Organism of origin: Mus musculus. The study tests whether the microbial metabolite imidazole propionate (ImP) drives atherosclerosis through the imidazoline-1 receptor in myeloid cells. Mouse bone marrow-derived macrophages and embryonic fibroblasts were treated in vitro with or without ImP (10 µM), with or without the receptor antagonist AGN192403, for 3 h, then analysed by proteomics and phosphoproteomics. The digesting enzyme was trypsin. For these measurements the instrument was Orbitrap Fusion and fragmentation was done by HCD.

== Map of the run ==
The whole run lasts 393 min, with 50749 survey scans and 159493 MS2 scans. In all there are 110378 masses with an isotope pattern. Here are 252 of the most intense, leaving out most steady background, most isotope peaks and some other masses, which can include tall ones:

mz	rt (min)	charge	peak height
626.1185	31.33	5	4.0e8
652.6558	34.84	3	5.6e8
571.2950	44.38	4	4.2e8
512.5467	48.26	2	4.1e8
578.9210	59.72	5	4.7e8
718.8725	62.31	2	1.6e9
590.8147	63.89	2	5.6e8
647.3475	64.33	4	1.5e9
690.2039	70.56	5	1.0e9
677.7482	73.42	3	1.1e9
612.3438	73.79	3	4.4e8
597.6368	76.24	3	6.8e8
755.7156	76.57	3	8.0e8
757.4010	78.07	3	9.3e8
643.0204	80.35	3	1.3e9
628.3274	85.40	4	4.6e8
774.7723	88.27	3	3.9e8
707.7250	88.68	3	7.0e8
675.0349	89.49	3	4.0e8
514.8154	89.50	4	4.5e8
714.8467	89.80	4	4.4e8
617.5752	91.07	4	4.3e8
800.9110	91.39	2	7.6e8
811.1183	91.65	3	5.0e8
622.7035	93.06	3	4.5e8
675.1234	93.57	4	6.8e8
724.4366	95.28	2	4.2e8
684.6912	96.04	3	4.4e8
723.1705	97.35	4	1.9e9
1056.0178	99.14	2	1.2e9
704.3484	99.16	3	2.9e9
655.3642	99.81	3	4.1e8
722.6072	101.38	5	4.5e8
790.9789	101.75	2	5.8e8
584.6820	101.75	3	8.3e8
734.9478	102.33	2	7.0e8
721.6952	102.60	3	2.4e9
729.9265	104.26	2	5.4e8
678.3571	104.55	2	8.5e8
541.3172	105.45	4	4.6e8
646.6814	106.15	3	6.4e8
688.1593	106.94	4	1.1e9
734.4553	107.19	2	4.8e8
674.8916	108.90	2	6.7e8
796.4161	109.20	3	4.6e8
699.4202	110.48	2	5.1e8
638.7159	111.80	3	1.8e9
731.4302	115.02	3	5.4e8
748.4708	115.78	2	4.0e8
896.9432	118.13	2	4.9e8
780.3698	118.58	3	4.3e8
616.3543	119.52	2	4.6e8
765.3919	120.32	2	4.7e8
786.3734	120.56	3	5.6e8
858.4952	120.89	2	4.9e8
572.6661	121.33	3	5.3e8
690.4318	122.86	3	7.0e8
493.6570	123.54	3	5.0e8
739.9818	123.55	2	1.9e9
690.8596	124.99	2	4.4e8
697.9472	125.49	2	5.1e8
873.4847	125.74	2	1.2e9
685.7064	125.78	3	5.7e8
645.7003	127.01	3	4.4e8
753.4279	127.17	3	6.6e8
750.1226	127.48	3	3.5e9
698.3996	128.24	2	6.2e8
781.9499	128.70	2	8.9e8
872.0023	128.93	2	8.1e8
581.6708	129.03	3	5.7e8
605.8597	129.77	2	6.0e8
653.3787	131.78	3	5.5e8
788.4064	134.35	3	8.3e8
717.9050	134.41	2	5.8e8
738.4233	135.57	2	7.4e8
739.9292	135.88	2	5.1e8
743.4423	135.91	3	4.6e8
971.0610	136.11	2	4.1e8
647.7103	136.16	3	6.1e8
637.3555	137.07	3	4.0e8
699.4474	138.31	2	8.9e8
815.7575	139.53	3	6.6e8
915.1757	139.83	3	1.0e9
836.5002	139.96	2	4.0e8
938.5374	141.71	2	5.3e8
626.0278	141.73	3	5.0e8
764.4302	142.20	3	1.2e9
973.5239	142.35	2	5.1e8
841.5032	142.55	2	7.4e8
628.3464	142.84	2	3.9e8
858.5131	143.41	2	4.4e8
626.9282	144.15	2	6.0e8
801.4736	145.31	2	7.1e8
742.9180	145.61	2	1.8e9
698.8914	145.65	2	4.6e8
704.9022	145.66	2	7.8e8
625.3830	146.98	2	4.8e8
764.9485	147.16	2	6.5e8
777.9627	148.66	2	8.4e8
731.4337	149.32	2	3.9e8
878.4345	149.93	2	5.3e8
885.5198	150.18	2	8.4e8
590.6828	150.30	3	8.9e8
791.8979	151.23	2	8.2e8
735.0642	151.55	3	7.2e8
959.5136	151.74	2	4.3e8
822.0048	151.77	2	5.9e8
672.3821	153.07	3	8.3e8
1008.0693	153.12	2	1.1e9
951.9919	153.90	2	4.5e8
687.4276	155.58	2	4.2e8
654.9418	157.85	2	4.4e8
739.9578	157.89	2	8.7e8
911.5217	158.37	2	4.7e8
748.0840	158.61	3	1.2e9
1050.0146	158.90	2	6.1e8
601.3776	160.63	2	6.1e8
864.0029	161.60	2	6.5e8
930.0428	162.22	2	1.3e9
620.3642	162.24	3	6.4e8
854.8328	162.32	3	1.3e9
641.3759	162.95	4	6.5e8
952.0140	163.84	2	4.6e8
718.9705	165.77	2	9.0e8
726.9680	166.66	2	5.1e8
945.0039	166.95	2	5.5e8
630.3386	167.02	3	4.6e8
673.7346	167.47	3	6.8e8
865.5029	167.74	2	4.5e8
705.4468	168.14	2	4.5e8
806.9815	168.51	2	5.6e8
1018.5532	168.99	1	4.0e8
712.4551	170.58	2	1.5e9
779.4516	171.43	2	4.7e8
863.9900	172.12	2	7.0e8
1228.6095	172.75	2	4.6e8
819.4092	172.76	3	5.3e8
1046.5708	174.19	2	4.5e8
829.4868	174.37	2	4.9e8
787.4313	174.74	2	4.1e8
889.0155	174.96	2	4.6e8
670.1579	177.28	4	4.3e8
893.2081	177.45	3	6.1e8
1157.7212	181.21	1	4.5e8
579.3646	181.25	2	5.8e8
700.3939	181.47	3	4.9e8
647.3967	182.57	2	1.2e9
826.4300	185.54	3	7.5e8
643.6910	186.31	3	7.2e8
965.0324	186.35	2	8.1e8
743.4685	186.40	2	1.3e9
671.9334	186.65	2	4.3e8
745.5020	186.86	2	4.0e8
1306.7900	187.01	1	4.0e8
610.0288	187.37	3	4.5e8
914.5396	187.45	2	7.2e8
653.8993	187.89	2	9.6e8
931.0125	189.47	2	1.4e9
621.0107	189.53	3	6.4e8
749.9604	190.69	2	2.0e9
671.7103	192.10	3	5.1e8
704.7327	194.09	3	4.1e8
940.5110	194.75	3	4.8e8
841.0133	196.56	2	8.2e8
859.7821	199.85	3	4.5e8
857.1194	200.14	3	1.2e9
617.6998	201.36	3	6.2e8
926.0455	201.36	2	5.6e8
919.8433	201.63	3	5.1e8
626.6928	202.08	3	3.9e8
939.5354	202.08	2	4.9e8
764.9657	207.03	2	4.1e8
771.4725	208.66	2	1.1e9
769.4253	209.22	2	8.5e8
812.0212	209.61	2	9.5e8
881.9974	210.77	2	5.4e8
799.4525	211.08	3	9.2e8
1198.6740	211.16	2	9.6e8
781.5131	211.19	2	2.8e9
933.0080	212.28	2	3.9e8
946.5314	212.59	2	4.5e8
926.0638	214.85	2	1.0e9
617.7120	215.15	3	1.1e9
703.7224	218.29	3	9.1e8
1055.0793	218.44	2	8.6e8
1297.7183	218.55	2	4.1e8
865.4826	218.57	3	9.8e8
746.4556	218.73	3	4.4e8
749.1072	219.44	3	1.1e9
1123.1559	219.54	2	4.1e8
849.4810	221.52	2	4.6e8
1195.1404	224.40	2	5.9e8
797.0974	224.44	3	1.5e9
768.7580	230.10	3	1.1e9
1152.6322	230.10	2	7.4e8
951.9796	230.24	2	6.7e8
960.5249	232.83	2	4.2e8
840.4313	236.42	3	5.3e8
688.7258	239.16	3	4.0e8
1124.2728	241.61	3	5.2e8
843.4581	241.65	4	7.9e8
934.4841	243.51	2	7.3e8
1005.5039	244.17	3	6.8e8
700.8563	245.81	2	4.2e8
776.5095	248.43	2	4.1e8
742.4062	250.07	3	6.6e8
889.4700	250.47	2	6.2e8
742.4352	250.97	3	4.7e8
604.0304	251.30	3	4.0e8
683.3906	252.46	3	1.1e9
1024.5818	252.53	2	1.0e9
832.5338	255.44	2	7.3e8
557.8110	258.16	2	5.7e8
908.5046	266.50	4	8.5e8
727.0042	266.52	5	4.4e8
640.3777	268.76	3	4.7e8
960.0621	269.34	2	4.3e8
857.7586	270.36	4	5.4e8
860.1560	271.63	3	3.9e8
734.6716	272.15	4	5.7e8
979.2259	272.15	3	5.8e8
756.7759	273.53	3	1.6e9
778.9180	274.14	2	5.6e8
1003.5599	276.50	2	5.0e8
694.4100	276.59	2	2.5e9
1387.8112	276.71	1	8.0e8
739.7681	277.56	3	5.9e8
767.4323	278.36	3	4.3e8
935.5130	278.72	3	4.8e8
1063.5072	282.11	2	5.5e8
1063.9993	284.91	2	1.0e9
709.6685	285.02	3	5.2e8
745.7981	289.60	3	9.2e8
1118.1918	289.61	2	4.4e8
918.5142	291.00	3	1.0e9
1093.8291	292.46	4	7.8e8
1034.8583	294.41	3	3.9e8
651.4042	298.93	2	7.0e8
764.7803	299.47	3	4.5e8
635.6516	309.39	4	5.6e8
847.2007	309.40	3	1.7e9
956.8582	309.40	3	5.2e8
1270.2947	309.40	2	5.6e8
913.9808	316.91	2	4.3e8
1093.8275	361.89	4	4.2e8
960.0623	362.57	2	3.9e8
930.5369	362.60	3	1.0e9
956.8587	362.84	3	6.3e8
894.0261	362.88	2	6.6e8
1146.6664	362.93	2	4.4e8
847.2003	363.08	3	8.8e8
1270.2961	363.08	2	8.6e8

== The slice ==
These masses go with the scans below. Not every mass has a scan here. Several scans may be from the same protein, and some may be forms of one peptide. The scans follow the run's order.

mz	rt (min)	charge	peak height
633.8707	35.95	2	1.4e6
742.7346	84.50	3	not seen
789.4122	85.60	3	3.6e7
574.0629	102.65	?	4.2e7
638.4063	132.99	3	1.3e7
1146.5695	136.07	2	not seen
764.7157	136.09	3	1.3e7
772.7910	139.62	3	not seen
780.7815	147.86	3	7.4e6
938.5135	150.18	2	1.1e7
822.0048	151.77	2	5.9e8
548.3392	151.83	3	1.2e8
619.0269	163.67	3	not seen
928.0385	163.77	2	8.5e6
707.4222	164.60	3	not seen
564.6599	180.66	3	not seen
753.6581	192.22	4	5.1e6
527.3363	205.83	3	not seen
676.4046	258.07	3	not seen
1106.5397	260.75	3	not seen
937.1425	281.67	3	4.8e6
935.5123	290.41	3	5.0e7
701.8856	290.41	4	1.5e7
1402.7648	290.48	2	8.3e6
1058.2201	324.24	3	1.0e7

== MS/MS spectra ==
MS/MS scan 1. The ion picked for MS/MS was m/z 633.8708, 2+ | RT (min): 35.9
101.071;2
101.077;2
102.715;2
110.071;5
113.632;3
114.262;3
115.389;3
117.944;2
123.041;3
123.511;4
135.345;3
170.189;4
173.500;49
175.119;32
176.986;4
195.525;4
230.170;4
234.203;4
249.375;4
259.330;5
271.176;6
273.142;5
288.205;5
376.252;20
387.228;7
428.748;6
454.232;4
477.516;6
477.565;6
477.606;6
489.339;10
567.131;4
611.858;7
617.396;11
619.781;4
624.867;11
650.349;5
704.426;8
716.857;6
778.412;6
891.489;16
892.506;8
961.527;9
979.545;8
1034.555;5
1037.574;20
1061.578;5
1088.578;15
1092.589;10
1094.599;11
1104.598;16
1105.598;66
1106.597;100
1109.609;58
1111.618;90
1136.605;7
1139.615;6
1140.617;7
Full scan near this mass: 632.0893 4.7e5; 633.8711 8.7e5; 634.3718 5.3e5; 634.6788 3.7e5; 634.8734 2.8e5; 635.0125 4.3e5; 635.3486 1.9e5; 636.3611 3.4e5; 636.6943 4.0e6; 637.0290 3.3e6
Annotated peaks:
| m/z | ion |
|---|---|
| 175.119 | y1 |
| 288.205 | y2 |
| 650.349 | y6 |
| 778.412 | y7 |
| 891.489 | y8 |
| 376.252 | b1 |
| 489.339 | b2 |
| 617.396 | b3 |
| 704.426 | b4 |
| 892.506 | b6 |
| 979.545 | b7 |
| 271.176 | y2-NH3 |
| 961.527 | b7-H2O |
| 624.867 | parent-H2O++ |
| 101.071 | imm Q |
Sequences that fit:
1. [TMTpro]-AIQSSTSIR - 0.99
Protein: Cullin-4A (Cul4a, Q3TCH7)

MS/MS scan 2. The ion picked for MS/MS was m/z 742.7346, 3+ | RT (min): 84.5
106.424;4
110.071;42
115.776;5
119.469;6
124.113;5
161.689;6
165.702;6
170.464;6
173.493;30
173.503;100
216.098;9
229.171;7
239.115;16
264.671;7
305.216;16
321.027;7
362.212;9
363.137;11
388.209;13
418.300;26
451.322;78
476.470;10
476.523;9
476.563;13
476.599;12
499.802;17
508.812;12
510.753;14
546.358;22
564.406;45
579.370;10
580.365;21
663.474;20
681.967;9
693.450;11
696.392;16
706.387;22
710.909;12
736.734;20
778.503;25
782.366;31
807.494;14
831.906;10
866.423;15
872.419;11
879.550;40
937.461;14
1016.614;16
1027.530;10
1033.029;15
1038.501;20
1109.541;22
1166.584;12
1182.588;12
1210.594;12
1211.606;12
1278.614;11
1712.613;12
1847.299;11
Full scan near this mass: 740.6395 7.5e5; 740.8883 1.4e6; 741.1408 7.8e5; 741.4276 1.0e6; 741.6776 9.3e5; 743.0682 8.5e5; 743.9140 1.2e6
Annotated peaks:
| m/z | ion |
|---|---|
| 451.322 | y1 |
| 564.406 | y2 |
| 663.474 | y3 |
| 778.503 | y4 |
| 879.550 | y5 |
| 1016.614 | y6 |
| 508.812 | y6++ |
| 418.300 | b1 |
| 546.358 | b2 |
| 706.387 | b3 |
| 866.423 | b4 |
| 937.461 | b5 |
| 1038.501 | b6 |
| 1109.541 | b7 |
| 1210.594 | b8 |
| 782.366 | b11++ |
| 831.906 | b12++ |
| 499.802 | y6-H2O++ |
| 736.734 | parent-H2O+++ |
| 239.115 | internal TH |
| 110.071 | imm H |
| 305.216 | whole tag |
| 1211.606 | b8 M+1 |
Sequences that fit:
1. [TMTpro]-LQC[Carbamidomethyl]C[Carbamidomethyl]ATATHTDVLK[TMTpro] - 0.99
Protein: Nucleolar protein 6 (Nol6, Q8R5K4)

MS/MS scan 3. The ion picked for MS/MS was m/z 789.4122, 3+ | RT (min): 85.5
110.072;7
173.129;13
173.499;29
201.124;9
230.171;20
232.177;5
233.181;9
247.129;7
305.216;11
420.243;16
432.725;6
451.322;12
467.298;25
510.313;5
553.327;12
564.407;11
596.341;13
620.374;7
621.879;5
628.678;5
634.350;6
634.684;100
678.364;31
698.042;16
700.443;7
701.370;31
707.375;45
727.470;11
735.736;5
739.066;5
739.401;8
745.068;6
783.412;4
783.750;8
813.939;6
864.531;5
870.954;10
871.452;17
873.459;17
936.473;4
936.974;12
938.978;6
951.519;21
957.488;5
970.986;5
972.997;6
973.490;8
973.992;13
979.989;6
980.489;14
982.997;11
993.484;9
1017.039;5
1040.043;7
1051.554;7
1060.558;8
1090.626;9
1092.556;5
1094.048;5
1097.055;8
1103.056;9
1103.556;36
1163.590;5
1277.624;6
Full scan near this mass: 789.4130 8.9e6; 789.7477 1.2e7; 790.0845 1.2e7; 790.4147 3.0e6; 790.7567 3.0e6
Annotated peaks:
| m/z | ion |
|---|---|
| 247.129 | y2 |
| 973.992 | y11++ |
| 420.243 | b1 |
| 700.443 | b4++ |
| 951.519 | b8++ |
| 1017.039 | b9++ |
| 1060.558 | b10++ |
| 1051.554 | b10-H2O++ |
| 783.412 | parent-H2O+++ |
| 783.750 | parent-NH3+++ |
| 305.216 | whole tag |
Sequences that fit:
1. [TMTpro]-DK[TMTpro]K[TMTpro]DEEEDMSLD - 0.90
Protein: Proteasomal ubiquitin receptor ADRM1 (Adrm1, Q9JKV1)
Further peaks fit a co-eluting peptide: [TMTpro]-TESNQEVANPEHYIK[TMTpro], charge 3, m/z 789.75; its peaks: y1 451.322, y2 564.407, y3 727.470, y4 864.531, b6 993.484, y6 1090.626, b7 1092.556, b8 1163.590, b9 1277.624

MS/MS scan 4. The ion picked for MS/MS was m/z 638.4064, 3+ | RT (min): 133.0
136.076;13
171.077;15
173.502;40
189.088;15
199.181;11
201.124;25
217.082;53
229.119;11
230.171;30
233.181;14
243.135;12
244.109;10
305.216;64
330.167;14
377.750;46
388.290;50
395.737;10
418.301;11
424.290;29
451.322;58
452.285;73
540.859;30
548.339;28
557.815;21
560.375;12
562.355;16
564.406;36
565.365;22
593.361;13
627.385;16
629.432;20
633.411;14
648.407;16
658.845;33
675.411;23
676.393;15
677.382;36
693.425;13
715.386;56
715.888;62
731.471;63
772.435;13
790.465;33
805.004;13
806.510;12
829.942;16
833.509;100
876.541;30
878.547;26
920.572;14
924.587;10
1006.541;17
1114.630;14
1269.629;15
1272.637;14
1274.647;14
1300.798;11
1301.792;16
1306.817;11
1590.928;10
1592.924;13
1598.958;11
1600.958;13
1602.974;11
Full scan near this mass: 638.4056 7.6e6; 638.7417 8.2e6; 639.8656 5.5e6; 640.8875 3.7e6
Annotated peaks:
| m/z | ion |
|---|---|
| 451.322 | y1 |
| 564.406 | y2 |
| 833.509 | y5 |
| 633.411 | y6++ |
| 731.471 | y8++ |
| 452.285 | b1 |
| 648.407 | b3 |
| 540.859 | b4++ |
| 675.411 | b7++ |
| 424.290 | a1 |
| 629.432 | internal PVK[TMTpro] |
| 305.216 | whole tag |
Sequences that fit:
1. [TMTpro]-FPVK[TMTpro]PGDLK[TMTpro] - 0.99
Protein: Cullin-4A (Cul4a, Q3TCH7)

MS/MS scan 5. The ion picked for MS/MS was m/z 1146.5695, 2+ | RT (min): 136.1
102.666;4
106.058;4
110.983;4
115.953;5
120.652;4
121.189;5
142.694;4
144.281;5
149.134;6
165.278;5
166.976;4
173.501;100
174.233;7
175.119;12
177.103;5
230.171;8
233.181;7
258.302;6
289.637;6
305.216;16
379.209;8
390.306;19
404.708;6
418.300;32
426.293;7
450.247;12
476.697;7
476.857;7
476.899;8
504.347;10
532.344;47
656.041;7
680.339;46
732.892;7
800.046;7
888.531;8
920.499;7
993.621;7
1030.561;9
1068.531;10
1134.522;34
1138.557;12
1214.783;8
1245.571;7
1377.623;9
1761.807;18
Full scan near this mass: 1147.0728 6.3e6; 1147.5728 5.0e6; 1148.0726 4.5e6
Annotated peaks:
| m/z | ion |
|---|---|
| 175.119 | y1 |
| 379.209 | y3 |
| 450.247 | y4 |
| 680.339 | y6 |
| 1134.522 | y10 |
| 418.300 | b1 |
| 532.344 | b2 |
| 1030.561 | b6 |
| 390.306 | a1 |
| 504.347 | a2 |
| 305.216 | whole tag |
Sequences that fit:
1. [TMTpro]-LNPTWNQPNQDTEAGFR - 0.99
Protein: MYG1 exonuclease (Myg1, Q9JK81)

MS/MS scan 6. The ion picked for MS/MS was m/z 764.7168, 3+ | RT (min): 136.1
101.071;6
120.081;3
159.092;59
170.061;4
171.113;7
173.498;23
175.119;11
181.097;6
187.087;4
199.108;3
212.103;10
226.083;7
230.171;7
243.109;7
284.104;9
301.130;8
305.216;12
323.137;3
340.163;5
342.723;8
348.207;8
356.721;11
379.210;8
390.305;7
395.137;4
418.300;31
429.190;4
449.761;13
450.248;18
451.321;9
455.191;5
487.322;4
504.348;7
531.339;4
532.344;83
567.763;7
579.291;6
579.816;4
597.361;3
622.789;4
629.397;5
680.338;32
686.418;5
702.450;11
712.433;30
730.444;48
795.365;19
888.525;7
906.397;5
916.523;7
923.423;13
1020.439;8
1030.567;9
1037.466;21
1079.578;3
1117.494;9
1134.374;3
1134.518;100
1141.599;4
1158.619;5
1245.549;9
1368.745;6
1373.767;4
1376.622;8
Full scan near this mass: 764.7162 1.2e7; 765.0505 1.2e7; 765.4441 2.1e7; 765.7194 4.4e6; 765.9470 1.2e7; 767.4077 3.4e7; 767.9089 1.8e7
The same neutral mass as scan 5, in a different charge state and at about the same time. The peaks in common include that scan's b1, b2, b6, y1, y3, y4, y6 and y10.
Annotated peaks:
| m/z | ion |
|---|---|
| 175.119 | y1 |
| 379.210 | y3 |
| 450.248 | y4 |
| 579.291 | y5 |
| 680.338 | y6 |
| 795.365 | y7 |
| 923.423 | y8 |
| 1037.466 | y9 |
| 1134.518 | y10 |
| 567.763 | y10++ |
| 1376.622 | y12 |
| 418.300 | b1 |
| 532.344 | b2 |
| 629.397 | b3 |
| 730.444 | b4 |
| 916.523 | b5 |
| 1030.567 | b6 |
| 1158.619 | b7 |
| 906.397 | y8-NH3 |
| 1020.439 | y9-NH3 |
| 1117.494 | y10-NH3 |
| 1245.549 | y11-NH3 |
| 622.789 | y11-H2O++ |
| 712.433 | b4-H2O |
| 1141.599 | b7-NH3 |
| 390.305 | a1 |
| 504.348 | a2 |
| 702.450 | a4 |
| 888.525 | a5 |
| 171.113 | internal PT-CO |
| 181.097 | internal PT-H2O |
| 199.108 | internal PT |
| 212.103 | internal NP |
| 243.109 | internal NQ |
| 301.130 | internal WN |
| 340.163 | internal NQP |
| 429.190 | internal WNQ |
| 455.191 | internal PNQD |
| 101.071 | imm Q |
| 120.081 | imm F |
| 159.092 | imm W |
| 305.216 | whole tag |
Sequences that fit:
1. [TMTpro]-LNPTWNQPNQDTEAGFR - 0.99
Protein: MYG1 exonuclease (Myg1, Q9JK81)

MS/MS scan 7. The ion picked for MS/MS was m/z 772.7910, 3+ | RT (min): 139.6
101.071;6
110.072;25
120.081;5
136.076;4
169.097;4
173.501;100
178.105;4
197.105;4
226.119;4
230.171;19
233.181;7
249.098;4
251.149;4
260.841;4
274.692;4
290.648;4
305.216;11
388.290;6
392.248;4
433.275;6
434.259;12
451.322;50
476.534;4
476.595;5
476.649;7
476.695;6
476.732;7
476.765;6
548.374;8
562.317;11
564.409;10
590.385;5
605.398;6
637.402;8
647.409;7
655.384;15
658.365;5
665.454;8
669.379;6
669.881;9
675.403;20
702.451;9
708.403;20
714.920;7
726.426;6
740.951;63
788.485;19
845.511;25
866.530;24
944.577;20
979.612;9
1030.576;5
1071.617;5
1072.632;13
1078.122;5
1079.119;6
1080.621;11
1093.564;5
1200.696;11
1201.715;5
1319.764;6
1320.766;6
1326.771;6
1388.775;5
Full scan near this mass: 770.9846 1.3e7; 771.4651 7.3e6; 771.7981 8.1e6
Annotated peaks:
| m/z | ion |
|---|---|
| 451.322 | y1 |
| 564.409 | y2 |
| 665.454 | y3 |
| 866.530 | y5 |
| 979.612 | y6 |
| 434.259 | b1 |
| 562.317 | b2 |
| 675.403 | b3 |
| 788.485 | b4 |
| 845.511 | b5 |
| 944.577 | b6 |
| 1072.632 | b7 |
| 1200.696 | b8 |
| 669.379 | b9++ |
| 647.409 | a3 |
| 101.071 | imm Q |
| 110.072 | imm H |
| 305.216 | whole tag |
| 669.881 | b9++ M+1 |
Sequences that fit:
1. [TMTpro]-EQLLGVQQHLSNTLK[TMTpro] - 0.99
Protein: Cytospin-A (Specc1l, Q2KN98)

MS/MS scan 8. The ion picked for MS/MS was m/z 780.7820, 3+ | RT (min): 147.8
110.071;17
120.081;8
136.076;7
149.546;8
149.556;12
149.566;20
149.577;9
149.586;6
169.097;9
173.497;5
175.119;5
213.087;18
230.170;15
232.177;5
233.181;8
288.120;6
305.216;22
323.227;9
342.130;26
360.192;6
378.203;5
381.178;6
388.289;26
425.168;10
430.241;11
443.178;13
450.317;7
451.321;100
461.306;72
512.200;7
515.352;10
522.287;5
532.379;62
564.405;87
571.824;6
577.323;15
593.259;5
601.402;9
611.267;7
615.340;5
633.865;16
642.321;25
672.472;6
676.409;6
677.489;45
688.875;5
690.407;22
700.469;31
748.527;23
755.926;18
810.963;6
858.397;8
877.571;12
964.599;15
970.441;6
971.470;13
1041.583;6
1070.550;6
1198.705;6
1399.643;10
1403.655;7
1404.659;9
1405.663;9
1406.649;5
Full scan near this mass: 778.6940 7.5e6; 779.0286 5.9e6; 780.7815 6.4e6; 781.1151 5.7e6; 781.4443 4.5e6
Annotated peaks:
| m/z | ion |
|---|---|
| 451.321 | y1 |
| 564.405 | y2 |
| 677.489 | y3 |
| 748.527 | y4 |
| 877.571 | y5 |
| 964.599 | y6 |
| 1198.705 | y8 |
| 532.379 | b2 |
| 700.469 | b4 |
| 571.824 | b8++ |
| 615.340 | b9++ |
| 688.875 | b10++ |
| 515.352 | b2-NH3 |
| 672.472 | a4 |
| 169.097 | internal PA |
| 213.087 | internal PD |
| 288.120 | internal SEA |
| 342.130 | internal PDE |
| 381.178 | internal PAPD |
| 443.178 | internal PDET |
| 601.402 | internal K[TMTpro]PA |
| 611.267 | internal PAPDET |
| 120.081 | imm F |
| 305.216 | whole tag |
Sequences that fit:
1. VK[TMTpro]PAPDETSFSEALLK[TMTpro] - 0.99
Protein: Interleukin enhancer-binding factor 2 (Ilf2, Q9CXY6)

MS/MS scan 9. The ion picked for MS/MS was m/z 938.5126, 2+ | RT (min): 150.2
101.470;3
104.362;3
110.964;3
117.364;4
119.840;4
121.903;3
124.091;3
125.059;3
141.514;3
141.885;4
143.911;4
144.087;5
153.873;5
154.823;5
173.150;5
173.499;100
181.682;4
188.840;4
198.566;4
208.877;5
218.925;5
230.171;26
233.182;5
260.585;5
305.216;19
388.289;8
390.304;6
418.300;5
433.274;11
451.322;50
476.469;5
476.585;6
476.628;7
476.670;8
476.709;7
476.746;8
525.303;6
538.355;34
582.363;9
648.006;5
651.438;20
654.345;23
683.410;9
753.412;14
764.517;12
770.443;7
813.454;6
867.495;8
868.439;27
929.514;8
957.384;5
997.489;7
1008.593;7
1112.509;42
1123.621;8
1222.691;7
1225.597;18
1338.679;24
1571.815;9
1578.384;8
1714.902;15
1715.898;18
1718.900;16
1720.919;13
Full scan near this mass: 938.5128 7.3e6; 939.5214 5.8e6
Annotated peaks:
| m/z | ion |
|---|---|
| 451.322 | y1 |
| 538.355 | y2 |
| 651.438 | y3 |
| 764.517 | y4 |
| 1008.593 | y6 |
| 1123.621 | y7 |
| 1222.691 | y8 |
| 525.303 | b2 |
| 654.345 | b3 |
| 753.412 | b4 |
| 868.439 | b5 |
| 997.489 | b6 |
| 1112.509 | b7 |
| 1225.597 | b8 |
| 1338.679 | b9 |
| 929.514 | parent-H2O++ |
| 305.216 | whole tag |
Sequences that fit:
1. [TMTpro]-GYEVDEDIISK[TMTpro] - 0.99
Protein: Torsin-1A (Tor1a, Q9ER39)

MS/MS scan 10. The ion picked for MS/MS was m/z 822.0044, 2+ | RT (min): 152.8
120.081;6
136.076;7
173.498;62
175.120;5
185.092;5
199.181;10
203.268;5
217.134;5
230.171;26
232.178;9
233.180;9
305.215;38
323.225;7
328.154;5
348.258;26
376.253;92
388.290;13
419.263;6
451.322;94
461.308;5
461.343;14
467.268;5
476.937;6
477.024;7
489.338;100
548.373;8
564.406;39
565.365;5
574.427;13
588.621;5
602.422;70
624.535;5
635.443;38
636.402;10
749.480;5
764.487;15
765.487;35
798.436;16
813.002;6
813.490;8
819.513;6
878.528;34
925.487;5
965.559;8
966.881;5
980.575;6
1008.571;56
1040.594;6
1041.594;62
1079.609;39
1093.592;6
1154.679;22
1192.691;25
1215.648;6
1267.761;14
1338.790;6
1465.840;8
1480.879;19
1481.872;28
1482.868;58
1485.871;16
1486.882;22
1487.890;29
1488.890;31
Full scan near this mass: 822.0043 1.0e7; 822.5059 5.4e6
Annotated peaks:
| m/z | ion |
|---|---|
| 451.322 | y1 |
| 564.406 | y2 |
| 635.443 | y3 |
| 1041.594 | y7 |
| 1154.679 | y8 |
| 1267.761 | y9 |
| 376.253 | b1 |
| 489.338 | b2 |
| 602.422 | b3 |
| 1008.571 | b7 |
| 1079.609 | b8 |
| 1192.691 | b9 |
| 765.487 | y4-NH3 |
| 348.258 | a1 |
| 461.343 | a2 |
| 574.427 | a3 |
| 980.575 | a7 |
| 813.002 | parent-H2O++ |
| 813.490 | parent-NH3++ |
| 120.081 | imm F |
| 305.215 | whole tag |
Sequences that fit:
1. [TMTpro]-ALIDSGFAIK[TMTpro] - 0.99
Protein: Tudor domain-containing protein 1 (Tdrd1, Q99MV1)

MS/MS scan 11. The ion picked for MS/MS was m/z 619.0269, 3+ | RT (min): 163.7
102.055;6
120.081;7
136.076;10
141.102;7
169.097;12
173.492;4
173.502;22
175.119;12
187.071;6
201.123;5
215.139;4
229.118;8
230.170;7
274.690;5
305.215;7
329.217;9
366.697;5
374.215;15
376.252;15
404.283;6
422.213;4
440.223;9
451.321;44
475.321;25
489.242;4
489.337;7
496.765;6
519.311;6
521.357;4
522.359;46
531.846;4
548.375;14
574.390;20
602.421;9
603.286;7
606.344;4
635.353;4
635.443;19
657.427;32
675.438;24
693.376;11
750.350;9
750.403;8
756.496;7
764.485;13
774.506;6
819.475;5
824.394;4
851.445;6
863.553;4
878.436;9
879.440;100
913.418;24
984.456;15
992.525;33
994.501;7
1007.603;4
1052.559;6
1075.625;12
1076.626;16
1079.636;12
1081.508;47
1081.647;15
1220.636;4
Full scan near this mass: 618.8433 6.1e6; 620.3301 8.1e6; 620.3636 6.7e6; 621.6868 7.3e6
Annotated peaks:
| m/z | ion |
|---|---|
| 451.321 | y1 |
| 522.359 | y2 |
| 635.443 | y3 |
| 764.485 | y4 |
| 863.553 | y5 |
| 404.283 | b1 |
| 519.311 | b2 |
| 606.344 | b3 |
| 693.376 | b4 |
| 750.403 | b5 |
| 879.440 | b6 |
| 992.525 | b7 |
| 1220.636 | b9 |
| 851.445 | a6 |
| 102.055 | imm E |
| 305.215 | whole tag |
Sequences that fit:
1. [TMTpro]-VDSSGEIVELAK[TMTpro] - 0.99
Protein: MYG1 exonuclease (Myg1, Q9JK81)

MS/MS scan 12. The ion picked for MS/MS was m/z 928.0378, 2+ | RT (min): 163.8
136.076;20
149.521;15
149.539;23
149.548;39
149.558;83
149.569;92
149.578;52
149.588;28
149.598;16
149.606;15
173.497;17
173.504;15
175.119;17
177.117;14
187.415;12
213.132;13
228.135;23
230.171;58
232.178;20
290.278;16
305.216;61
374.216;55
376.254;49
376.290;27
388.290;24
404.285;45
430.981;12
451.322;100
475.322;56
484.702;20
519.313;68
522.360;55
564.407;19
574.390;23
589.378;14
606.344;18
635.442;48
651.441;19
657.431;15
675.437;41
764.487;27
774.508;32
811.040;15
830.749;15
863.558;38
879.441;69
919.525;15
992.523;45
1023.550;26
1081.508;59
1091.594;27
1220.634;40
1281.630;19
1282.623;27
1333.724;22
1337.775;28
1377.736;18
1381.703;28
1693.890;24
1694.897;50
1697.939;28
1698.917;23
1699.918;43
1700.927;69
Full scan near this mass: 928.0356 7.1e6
Same neutral mass as scan 11, in a different charge state and at about the same time. Shared peaks include scan 11's b6, b7, b9, y1, y2, y3, y4 and y5.
Annotated peaks:
| m/z | ion |
|---|---|
| 451.322 | y1 |
| 522.360 | y2 |
| 635.442 | y3 |
| 764.487 | y4 |
| 863.558 | y5 |
| 404.285 | b1 |
| 519.313 | b2 |
| 606.344 | b3 |
| 879.441 | b6 |
| 992.523 | b7 |
| 1091.594 | b8 |
| 1220.634 | b9 |
| 1333.724 | b10 |
| 376.290 | a1 |
| 919.525 | parent-NH3++ |
| 305.216 | whole tag |
Sequences that fit:
1. [TMTpro]-VDSSGEIVELAK[TMTpro] - 0.99
Protein: MYG1 exonuclease (Myg1, Q9JK81)

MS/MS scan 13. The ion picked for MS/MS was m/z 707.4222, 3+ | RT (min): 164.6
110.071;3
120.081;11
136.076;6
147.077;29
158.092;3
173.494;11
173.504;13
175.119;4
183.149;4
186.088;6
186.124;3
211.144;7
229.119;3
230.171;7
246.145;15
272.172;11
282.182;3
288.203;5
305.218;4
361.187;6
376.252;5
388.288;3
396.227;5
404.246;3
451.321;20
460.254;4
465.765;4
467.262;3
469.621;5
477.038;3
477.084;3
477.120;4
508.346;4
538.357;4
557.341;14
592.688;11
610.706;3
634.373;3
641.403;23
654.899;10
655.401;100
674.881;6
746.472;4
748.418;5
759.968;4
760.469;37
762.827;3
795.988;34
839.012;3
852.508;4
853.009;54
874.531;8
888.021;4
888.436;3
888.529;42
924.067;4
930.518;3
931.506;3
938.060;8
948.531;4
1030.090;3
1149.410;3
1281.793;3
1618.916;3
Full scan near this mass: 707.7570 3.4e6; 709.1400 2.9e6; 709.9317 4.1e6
Annotated peaks:
| m/z | ion |
|---|---|
| 147.077 | y1 |
| 246.145 | y2 |
| 376.252 | b1 |
| 557.341 | b8++ |
| 655.401 | b10++ |
| 760.469 | b12++ |
| 795.988 | b13++ |
| 853.009 | b14++ |
| 888.529 | b15++ |
| 938.060 | b16++ |
| 229.119 | y2-NH3 |
| 158.092 | internal AN-CO |
| 183.149 | internal PL-CO |
| 186.088 | internal AN |
| 211.144 | internal PL |
| 282.182 | internal PLA |
| 396.227 | internal PLAN |
| 467.262 | internal PLANA |
| 305.218 | whole tag |
Sequences that fit:
1. [TMTpro]-ATLAQRPAPVPLANAVVQ - 0.99
Protein: MYG1 exonuclease (Myg1, Q9JK81)

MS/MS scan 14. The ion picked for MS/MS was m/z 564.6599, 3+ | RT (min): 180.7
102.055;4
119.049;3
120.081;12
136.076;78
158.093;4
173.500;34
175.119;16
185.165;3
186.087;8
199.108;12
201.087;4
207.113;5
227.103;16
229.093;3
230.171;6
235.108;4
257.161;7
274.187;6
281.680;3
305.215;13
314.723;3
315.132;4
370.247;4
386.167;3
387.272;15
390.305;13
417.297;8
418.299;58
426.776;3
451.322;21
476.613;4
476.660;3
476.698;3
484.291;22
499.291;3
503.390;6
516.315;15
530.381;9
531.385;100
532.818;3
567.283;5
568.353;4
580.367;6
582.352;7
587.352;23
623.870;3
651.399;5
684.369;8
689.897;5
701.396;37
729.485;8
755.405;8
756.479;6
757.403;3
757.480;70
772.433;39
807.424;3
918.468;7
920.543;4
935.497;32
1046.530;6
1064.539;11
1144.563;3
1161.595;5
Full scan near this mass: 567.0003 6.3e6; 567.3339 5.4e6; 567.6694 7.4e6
Annotated peaks:
| m/z | ion |
|---|---|
| 175.119 | y1 |
| 274.187 | y2 |
| 387.272 | y3 |
| 516.315 | y4 |
| 587.352 | y5 |
| 701.396 | y6 |
| 772.433 | y7 |
| 935.497 | y8 |
| 1064.539 | y9 |
| 1161.595 | y10 |
| 418.299 | b1 |
| 531.385 | b2 |
| 757.480 | b4 |
| 920.543 | b5 |
| 158.093 | y1-NH3 |
| 257.161 | y2-NH3 |
| 370.247 | y3-NH3 |
| 499.291 | y4-NH3 |
| 684.369 | y6-NH3 |
| 755.405 | y7-NH3 |
| 918.468 | y8-NH3 |
| 1046.530 | y9-H2O |
| 1144.563 | y10-NH3 |
| 390.305 | a1 |
| 503.390 | a2 |
| 729.485 | a4 |
| 186.087 | internal AN |
| 199.108 | internal PE-CO |
| 201.087 | internal AE |
| 207.113 | internal YA-CO |
| 227.103 | internal PE |
| 235.108 | internal YA |
| 315.132 | internal NAE |
| 386.167 | internal ANAE |
| 102.055 | imm E |
| 136.076 | imm Y |
| 305.215 | whole tag |
Sequences that fit:
1. [TMTpro]-LLPEYANAEIVR - 0.99
Protein: MYG1 exonuclease (Myg1, Q9JK81)

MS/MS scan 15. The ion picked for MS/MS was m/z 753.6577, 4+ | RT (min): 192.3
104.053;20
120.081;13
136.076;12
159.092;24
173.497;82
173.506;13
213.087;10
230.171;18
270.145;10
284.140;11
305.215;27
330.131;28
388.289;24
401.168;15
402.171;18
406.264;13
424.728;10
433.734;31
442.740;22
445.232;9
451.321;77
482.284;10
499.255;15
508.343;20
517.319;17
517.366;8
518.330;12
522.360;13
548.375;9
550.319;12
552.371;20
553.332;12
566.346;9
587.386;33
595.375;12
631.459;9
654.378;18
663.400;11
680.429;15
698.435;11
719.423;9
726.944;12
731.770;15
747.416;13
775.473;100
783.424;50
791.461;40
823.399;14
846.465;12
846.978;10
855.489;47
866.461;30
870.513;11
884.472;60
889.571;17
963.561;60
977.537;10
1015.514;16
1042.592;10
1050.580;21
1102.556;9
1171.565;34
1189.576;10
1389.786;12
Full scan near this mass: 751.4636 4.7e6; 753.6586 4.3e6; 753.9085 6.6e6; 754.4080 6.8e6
Annotated peaks:
| m/z | ion |
|---|---|
| 451.321 | y1 |
| 552.371 | y2 |
| 680.429 | y3 |
| 963.561 | y5 |
| 482.284 | y5++ |
| 698.435 | y6++ |
| 726.944 | y7++ |
| 775.473 | y8++ |
| 517.319 | y8+++ |
| 855.489 | y9++ |
| 406.264 | b1 |
| 553.332 | b2 |
| 654.378 | b3 |
| 783.424 | b4 |
| 884.472 | b5 |
| 1015.514 | b6 |
| 1189.576 | b8 |
| 663.400 | y3-NH3 |
| 846.978 | y9-NH3++ |
| 866.461 | b5-H2O |
| 1171.565 | b8-H2O |
| 284.140 | internal PW |
| 587.386 | internal PGK[TMTpro] |
| 747.416 | internal C[Carbamidomethyl]PGK[TMTpro] |
| 870.513 | internal PGK[TMTpro]PW |
| 104.053 | imm M |
| 120.081 | imm F |
| 159.092 | imm W |
| 305.215 | whole tag |
Sequences that fit:
1. [TMTpro]-TFTETMSSLC[Carbamidomethyl]PGK[TMTpro]PWQTK[TMTpro] - 0.99
Protein: MYG1 exonuclease (Myg1, Q9JK81)

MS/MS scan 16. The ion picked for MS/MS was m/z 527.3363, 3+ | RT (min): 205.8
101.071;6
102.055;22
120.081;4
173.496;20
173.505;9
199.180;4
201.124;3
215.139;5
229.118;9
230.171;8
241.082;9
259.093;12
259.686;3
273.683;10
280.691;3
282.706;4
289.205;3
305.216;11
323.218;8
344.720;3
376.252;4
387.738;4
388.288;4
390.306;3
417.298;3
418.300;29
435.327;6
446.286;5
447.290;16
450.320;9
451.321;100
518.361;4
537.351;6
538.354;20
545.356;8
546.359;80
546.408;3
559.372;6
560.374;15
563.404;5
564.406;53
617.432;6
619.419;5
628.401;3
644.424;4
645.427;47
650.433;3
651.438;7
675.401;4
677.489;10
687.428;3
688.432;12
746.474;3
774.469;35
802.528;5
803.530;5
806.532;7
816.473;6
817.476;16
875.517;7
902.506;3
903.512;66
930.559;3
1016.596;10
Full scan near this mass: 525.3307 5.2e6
Annotated peaks:
| m/z | ion |
|---|---|
| 451.321 | y1 |
| 564.406 | y2 |
| 282.706 | y2++ |
| 677.489 | y3 |
| 806.532 | y4 |
| 418.300 | b1 |
| 546.359 | b2 |
| 645.427 | b3 |
| 774.469 | b4 |
| 903.512 | b5 |
| 1016.596 | b6 |
| 628.401 | b3-NH3 |
| 390.306 | a1 |
| 518.361 | a2 |
| 617.432 | a3 |
| 746.474 | a4 |
| 875.517 | a5 |
| 201.124 | internal VE-CO |
| 229.118 | internal VE |
| 241.082 | internal EE-H2O |
| 259.093 | internal EE |
| 101.071 | imm Q |
| 102.055 | imm E |
| 305.216 | whole tag |
Sequences that fit:
1. [TMTpro]-LQVEELLK[TMTpro] - 0.50
2. [TMTpro]-LQVEEILK[TMTpro] - 0.50
Leucine and isoleucine cannot be told apart here.
Protein: Nucleolar protein 6 (Nol6, Q8R5K4) (or a close relative)
Further peaks fit a co-eluting peptide: [TMTpro]-AALQELLSK[TMTpro], charge 3, m/z 527.67; its peaks: b2 447.290, y2 538.354, b3 560.374, y3 651.438, b4 688.432, b5 817.476, b6 930.559

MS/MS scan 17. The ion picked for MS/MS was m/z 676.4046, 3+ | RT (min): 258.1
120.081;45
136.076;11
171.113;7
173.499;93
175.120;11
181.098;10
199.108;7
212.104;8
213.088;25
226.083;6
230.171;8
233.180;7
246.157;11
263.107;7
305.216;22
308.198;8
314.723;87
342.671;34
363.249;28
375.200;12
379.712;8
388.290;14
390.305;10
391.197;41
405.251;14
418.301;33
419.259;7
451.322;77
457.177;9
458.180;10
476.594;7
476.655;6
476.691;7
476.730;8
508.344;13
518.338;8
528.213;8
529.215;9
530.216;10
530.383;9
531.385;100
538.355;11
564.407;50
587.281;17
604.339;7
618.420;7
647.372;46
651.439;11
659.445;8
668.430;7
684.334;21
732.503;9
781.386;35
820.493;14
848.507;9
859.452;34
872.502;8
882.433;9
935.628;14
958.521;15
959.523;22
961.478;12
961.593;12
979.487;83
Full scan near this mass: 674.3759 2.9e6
Annotated peaks:
| m/z | ion |
|---|---|
| 175.120 | y1 |
| 246.157 | y2 |
| 375.200 | y3 |
| 587.281 | y5 |
| 684.334 | y6 |
| 342.671 | y6++ |
| 781.386 | y7 |
| 391.197 | y7++ |
| 882.433 | y8 |
| 979.487 | y9 |
| 418.301 | b1 |
| 531.385 | b2 |
| 935.628 | b6 |
| 961.478 | y9-H2O |
| 390.305 | a1 |
| 308.198 | internal LPP |
| 405.251 | internal LPPP |
| 518.338 | internal PPPLI |
| 305.216 | whole tag |
Sequences that fit:
1. [TMTpro]-ILPPPLIPTPPPDEAR - 0.90
Protein: Sorting nexin-15 (Snx15, Q91WE1)

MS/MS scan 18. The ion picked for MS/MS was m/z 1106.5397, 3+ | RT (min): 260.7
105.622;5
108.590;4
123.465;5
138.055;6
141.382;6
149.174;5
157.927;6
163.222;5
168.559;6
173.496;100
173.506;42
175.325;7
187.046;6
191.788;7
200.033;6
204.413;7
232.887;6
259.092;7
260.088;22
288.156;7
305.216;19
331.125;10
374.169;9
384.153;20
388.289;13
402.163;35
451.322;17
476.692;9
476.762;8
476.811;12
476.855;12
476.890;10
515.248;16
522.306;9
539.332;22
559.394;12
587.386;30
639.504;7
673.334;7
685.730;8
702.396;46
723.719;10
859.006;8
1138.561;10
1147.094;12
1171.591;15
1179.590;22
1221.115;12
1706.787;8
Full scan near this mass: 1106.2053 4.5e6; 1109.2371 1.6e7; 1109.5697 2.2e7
Annotated peaks: no ion series assigned
Sequences that fit: no peptide assigned

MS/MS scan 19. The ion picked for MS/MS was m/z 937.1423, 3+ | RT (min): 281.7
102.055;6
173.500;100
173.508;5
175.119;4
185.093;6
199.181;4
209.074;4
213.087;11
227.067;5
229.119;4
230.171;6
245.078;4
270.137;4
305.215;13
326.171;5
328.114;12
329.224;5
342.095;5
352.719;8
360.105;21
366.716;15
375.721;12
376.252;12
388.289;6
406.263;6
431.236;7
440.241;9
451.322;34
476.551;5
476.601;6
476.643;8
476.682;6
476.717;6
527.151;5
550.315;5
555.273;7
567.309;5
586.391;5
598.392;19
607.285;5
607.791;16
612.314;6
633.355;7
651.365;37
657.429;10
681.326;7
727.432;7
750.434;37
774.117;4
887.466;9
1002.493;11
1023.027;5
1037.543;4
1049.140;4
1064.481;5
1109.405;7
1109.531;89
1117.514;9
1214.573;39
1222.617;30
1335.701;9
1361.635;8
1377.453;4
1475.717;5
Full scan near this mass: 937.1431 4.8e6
Annotated peaks:
| m/z | ion |
|---|---|
| 451.322 | y1 |
| 598.392 | y2 |
| 727.432 | y3 |
| 887.466 | y4 |
| 1002.493 | y5 |
| 1117.514 | y6 |
| 1214.573 | y7 |
| 607.791 | y7++ |
| 1361.635 | y8 |
| 681.326 | y8++ |
| 406.263 | b1 |
| 550.315 | b3 |
| 651.365 | b4 |
| 750.434 | b5 |
| 1109.531 | b8 |
| 1222.617 | b9 |
| 1335.701 | b10 |
| 633.355 | b4-H2O |
| 185.093 | internal PD-CO |
| 213.087 | internal PD |
| 227.067 | internal ED-H2O |
| 229.119 | internal VE |
| 245.078 | internal ED |
| 328.114 | internal PDD |
| 342.095 | internal EDD-H2O |
| 360.105 | internal EDD |
| 102.055 | imm E |
| 305.215 | whole tag |
Sequences that fit:
1. [TMTpro]-TSGTVEDDLIIFPDDC[Carbamidomethyl]EFK[TMTpro] - 0.99
Protein: Proteasomal ubiquitin receptor ADRM1 (Adrm1, Q9JKV1)

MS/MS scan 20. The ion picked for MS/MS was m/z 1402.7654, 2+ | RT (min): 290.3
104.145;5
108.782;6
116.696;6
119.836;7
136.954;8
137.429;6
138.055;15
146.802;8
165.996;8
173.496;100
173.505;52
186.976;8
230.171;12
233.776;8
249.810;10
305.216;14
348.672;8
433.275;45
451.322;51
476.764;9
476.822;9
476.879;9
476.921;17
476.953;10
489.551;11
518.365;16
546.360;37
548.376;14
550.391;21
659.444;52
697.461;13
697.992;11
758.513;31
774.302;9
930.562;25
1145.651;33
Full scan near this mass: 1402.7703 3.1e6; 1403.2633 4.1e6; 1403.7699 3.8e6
Annotated peaks:
| m/z | ion |
|---|---|
| 451.322 | y1 |
| 550.391 | y2 |
| 697.461 | y3 |
| 1145.651 | y7 |
| 433.275 | b1 |
| 546.360 | b2 |
| 659.444 | b3 |
| 758.513 | b4 |
| 930.562 | b6 |
| 518.365 | a2 |
| 305.216 | whole tag |
Sequences that fit:
1. [TMTpro]-QILVGDIGDTVEDPYTSFVK[TMTpro] - 0.90
Protein: Cofilin-2 (Cfl2, P45591)

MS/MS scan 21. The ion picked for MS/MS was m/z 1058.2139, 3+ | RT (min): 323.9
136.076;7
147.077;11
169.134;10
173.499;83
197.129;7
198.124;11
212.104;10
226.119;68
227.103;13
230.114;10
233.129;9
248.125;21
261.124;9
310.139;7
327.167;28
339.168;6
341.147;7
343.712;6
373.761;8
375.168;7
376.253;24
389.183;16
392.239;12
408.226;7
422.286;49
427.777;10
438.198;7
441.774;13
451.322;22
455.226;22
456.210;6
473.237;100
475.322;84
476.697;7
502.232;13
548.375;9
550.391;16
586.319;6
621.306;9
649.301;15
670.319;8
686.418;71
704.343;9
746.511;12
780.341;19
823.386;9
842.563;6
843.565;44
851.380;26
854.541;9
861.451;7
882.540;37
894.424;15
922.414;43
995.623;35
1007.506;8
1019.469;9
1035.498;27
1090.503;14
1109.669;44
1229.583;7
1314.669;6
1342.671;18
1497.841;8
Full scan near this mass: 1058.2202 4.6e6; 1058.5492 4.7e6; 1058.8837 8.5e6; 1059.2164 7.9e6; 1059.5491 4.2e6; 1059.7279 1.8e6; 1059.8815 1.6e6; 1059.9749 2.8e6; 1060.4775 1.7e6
Annotated peaks: no ion series assigned
Sequences that fit: no reliable match

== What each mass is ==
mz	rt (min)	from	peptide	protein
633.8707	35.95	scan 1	[TMTpro]-AIQSSTSIR	Cul4a
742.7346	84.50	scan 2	[TMTpro]-LQC[Carbamidomethyl]C[Carbamidomethyl]ATATHTDVLK[TMTpro]	Nol6
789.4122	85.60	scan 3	[TMTpro]-DK[TMTpro]K[TMTpro]DEEEDMSLD	Adrm1
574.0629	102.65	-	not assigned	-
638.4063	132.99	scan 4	[TMTpro]-FPVK[TMTpro]PGDLK[TMTpro]	Cul4a
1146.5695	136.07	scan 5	[TMTpro]-LNPTWNQPNQDTEAGFR	Myg1
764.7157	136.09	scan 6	[TMTpro]-LNPTWNQPNQDTEAGFR	Myg1
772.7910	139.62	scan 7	[TMTpro]-EQLLGVQQHLSNTLK[TMTpro]	Specc1l
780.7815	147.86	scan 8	VK[TMTpro]PAPDETSFSEALLK[TMTpro]	Ilf2
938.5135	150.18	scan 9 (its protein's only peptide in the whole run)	[TMTpro]-GYEVDEDIISK[TMTpro]	Tor1a (rests on one peptide)
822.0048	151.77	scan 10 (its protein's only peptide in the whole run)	[TMTpro]-ALIDSGFAIK[TMTpro]	Tdrd1 (rests on one peptide)
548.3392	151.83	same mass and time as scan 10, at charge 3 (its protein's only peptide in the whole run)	[TMTpro]-ALIDSGFAIK[TMTpro]	Tdrd1 (rests on one peptide)
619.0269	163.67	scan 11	[TMTpro]-VDSSGEIVELAK[TMTpro]	Myg1
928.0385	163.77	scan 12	[TMTpro]-VDSSGEIVELAK[TMTpro]	Myg1
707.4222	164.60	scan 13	[TMTpro]-ATLAQRPAPVPLANAVVQ	Myg1
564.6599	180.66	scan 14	[TMTpro]-LLPEYANAEIVR	Myg1
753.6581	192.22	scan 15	[TMTpro]-TFTETMSSLC[Carbamidomethyl]PGK[TMTpro]PWQTK[TMTpro]	Myg1
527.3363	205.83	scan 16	[TMTpro]-LQVEELLK[TMTpro] (I or L uncertain)	Nol6 (or a close relative)
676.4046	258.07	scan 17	[TMTpro]-ILPPPLIPTPPPDEAR	Snx15
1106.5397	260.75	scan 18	not assigned	-
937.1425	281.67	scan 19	[TMTpro]-TSGTVEDDLIIFPDDC[Carbamidomethyl]EFK[TMTpro]	Adrm1
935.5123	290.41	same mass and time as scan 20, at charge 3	[TMTpro]-QILVGDIGDTVEDPYTSFVK[TMTpro]	Cfl2
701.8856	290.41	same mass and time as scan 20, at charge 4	[TMTpro]-QILVGDIGDTVEDPYTSFVK[TMTpro]	Cfl2
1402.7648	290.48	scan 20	[TMTpro]-QILVGDIGDTVEDPYTSFVK[TMTpro]	Cfl2
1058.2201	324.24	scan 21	not assigned	-

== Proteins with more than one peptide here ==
- Scans 1 and 4: 2 peptides of Cullin-4A (Cul4a, Q3TCH7). These scans cover residues 72-80 and 725-733 of its 759 residues.
- Scans 2 and 16: 2 peptides of Nucleolar protein 6 (Nol6, Q8R5K4). These scans cover residues 95-102 and 781-794 of its 1152 residues. 1 of the peptides could also come from a close relative.
- Scans 3 and 19: 2 peptides of Proteasomal ubiquitin receptor ADRM1 (Adrm1, Q9JKV1). These scans cover residues 65-83 and 396-407 of its 407 residues.
- Scans 5, 6, 11, 12, 13, 14 and 15: 5 peptides of MYG1 exonuclease (Myg1, Q9JK81). These scans cover residues 66-77, 110-127, 201-217, 255-266 and 363-380 of its 380 residues.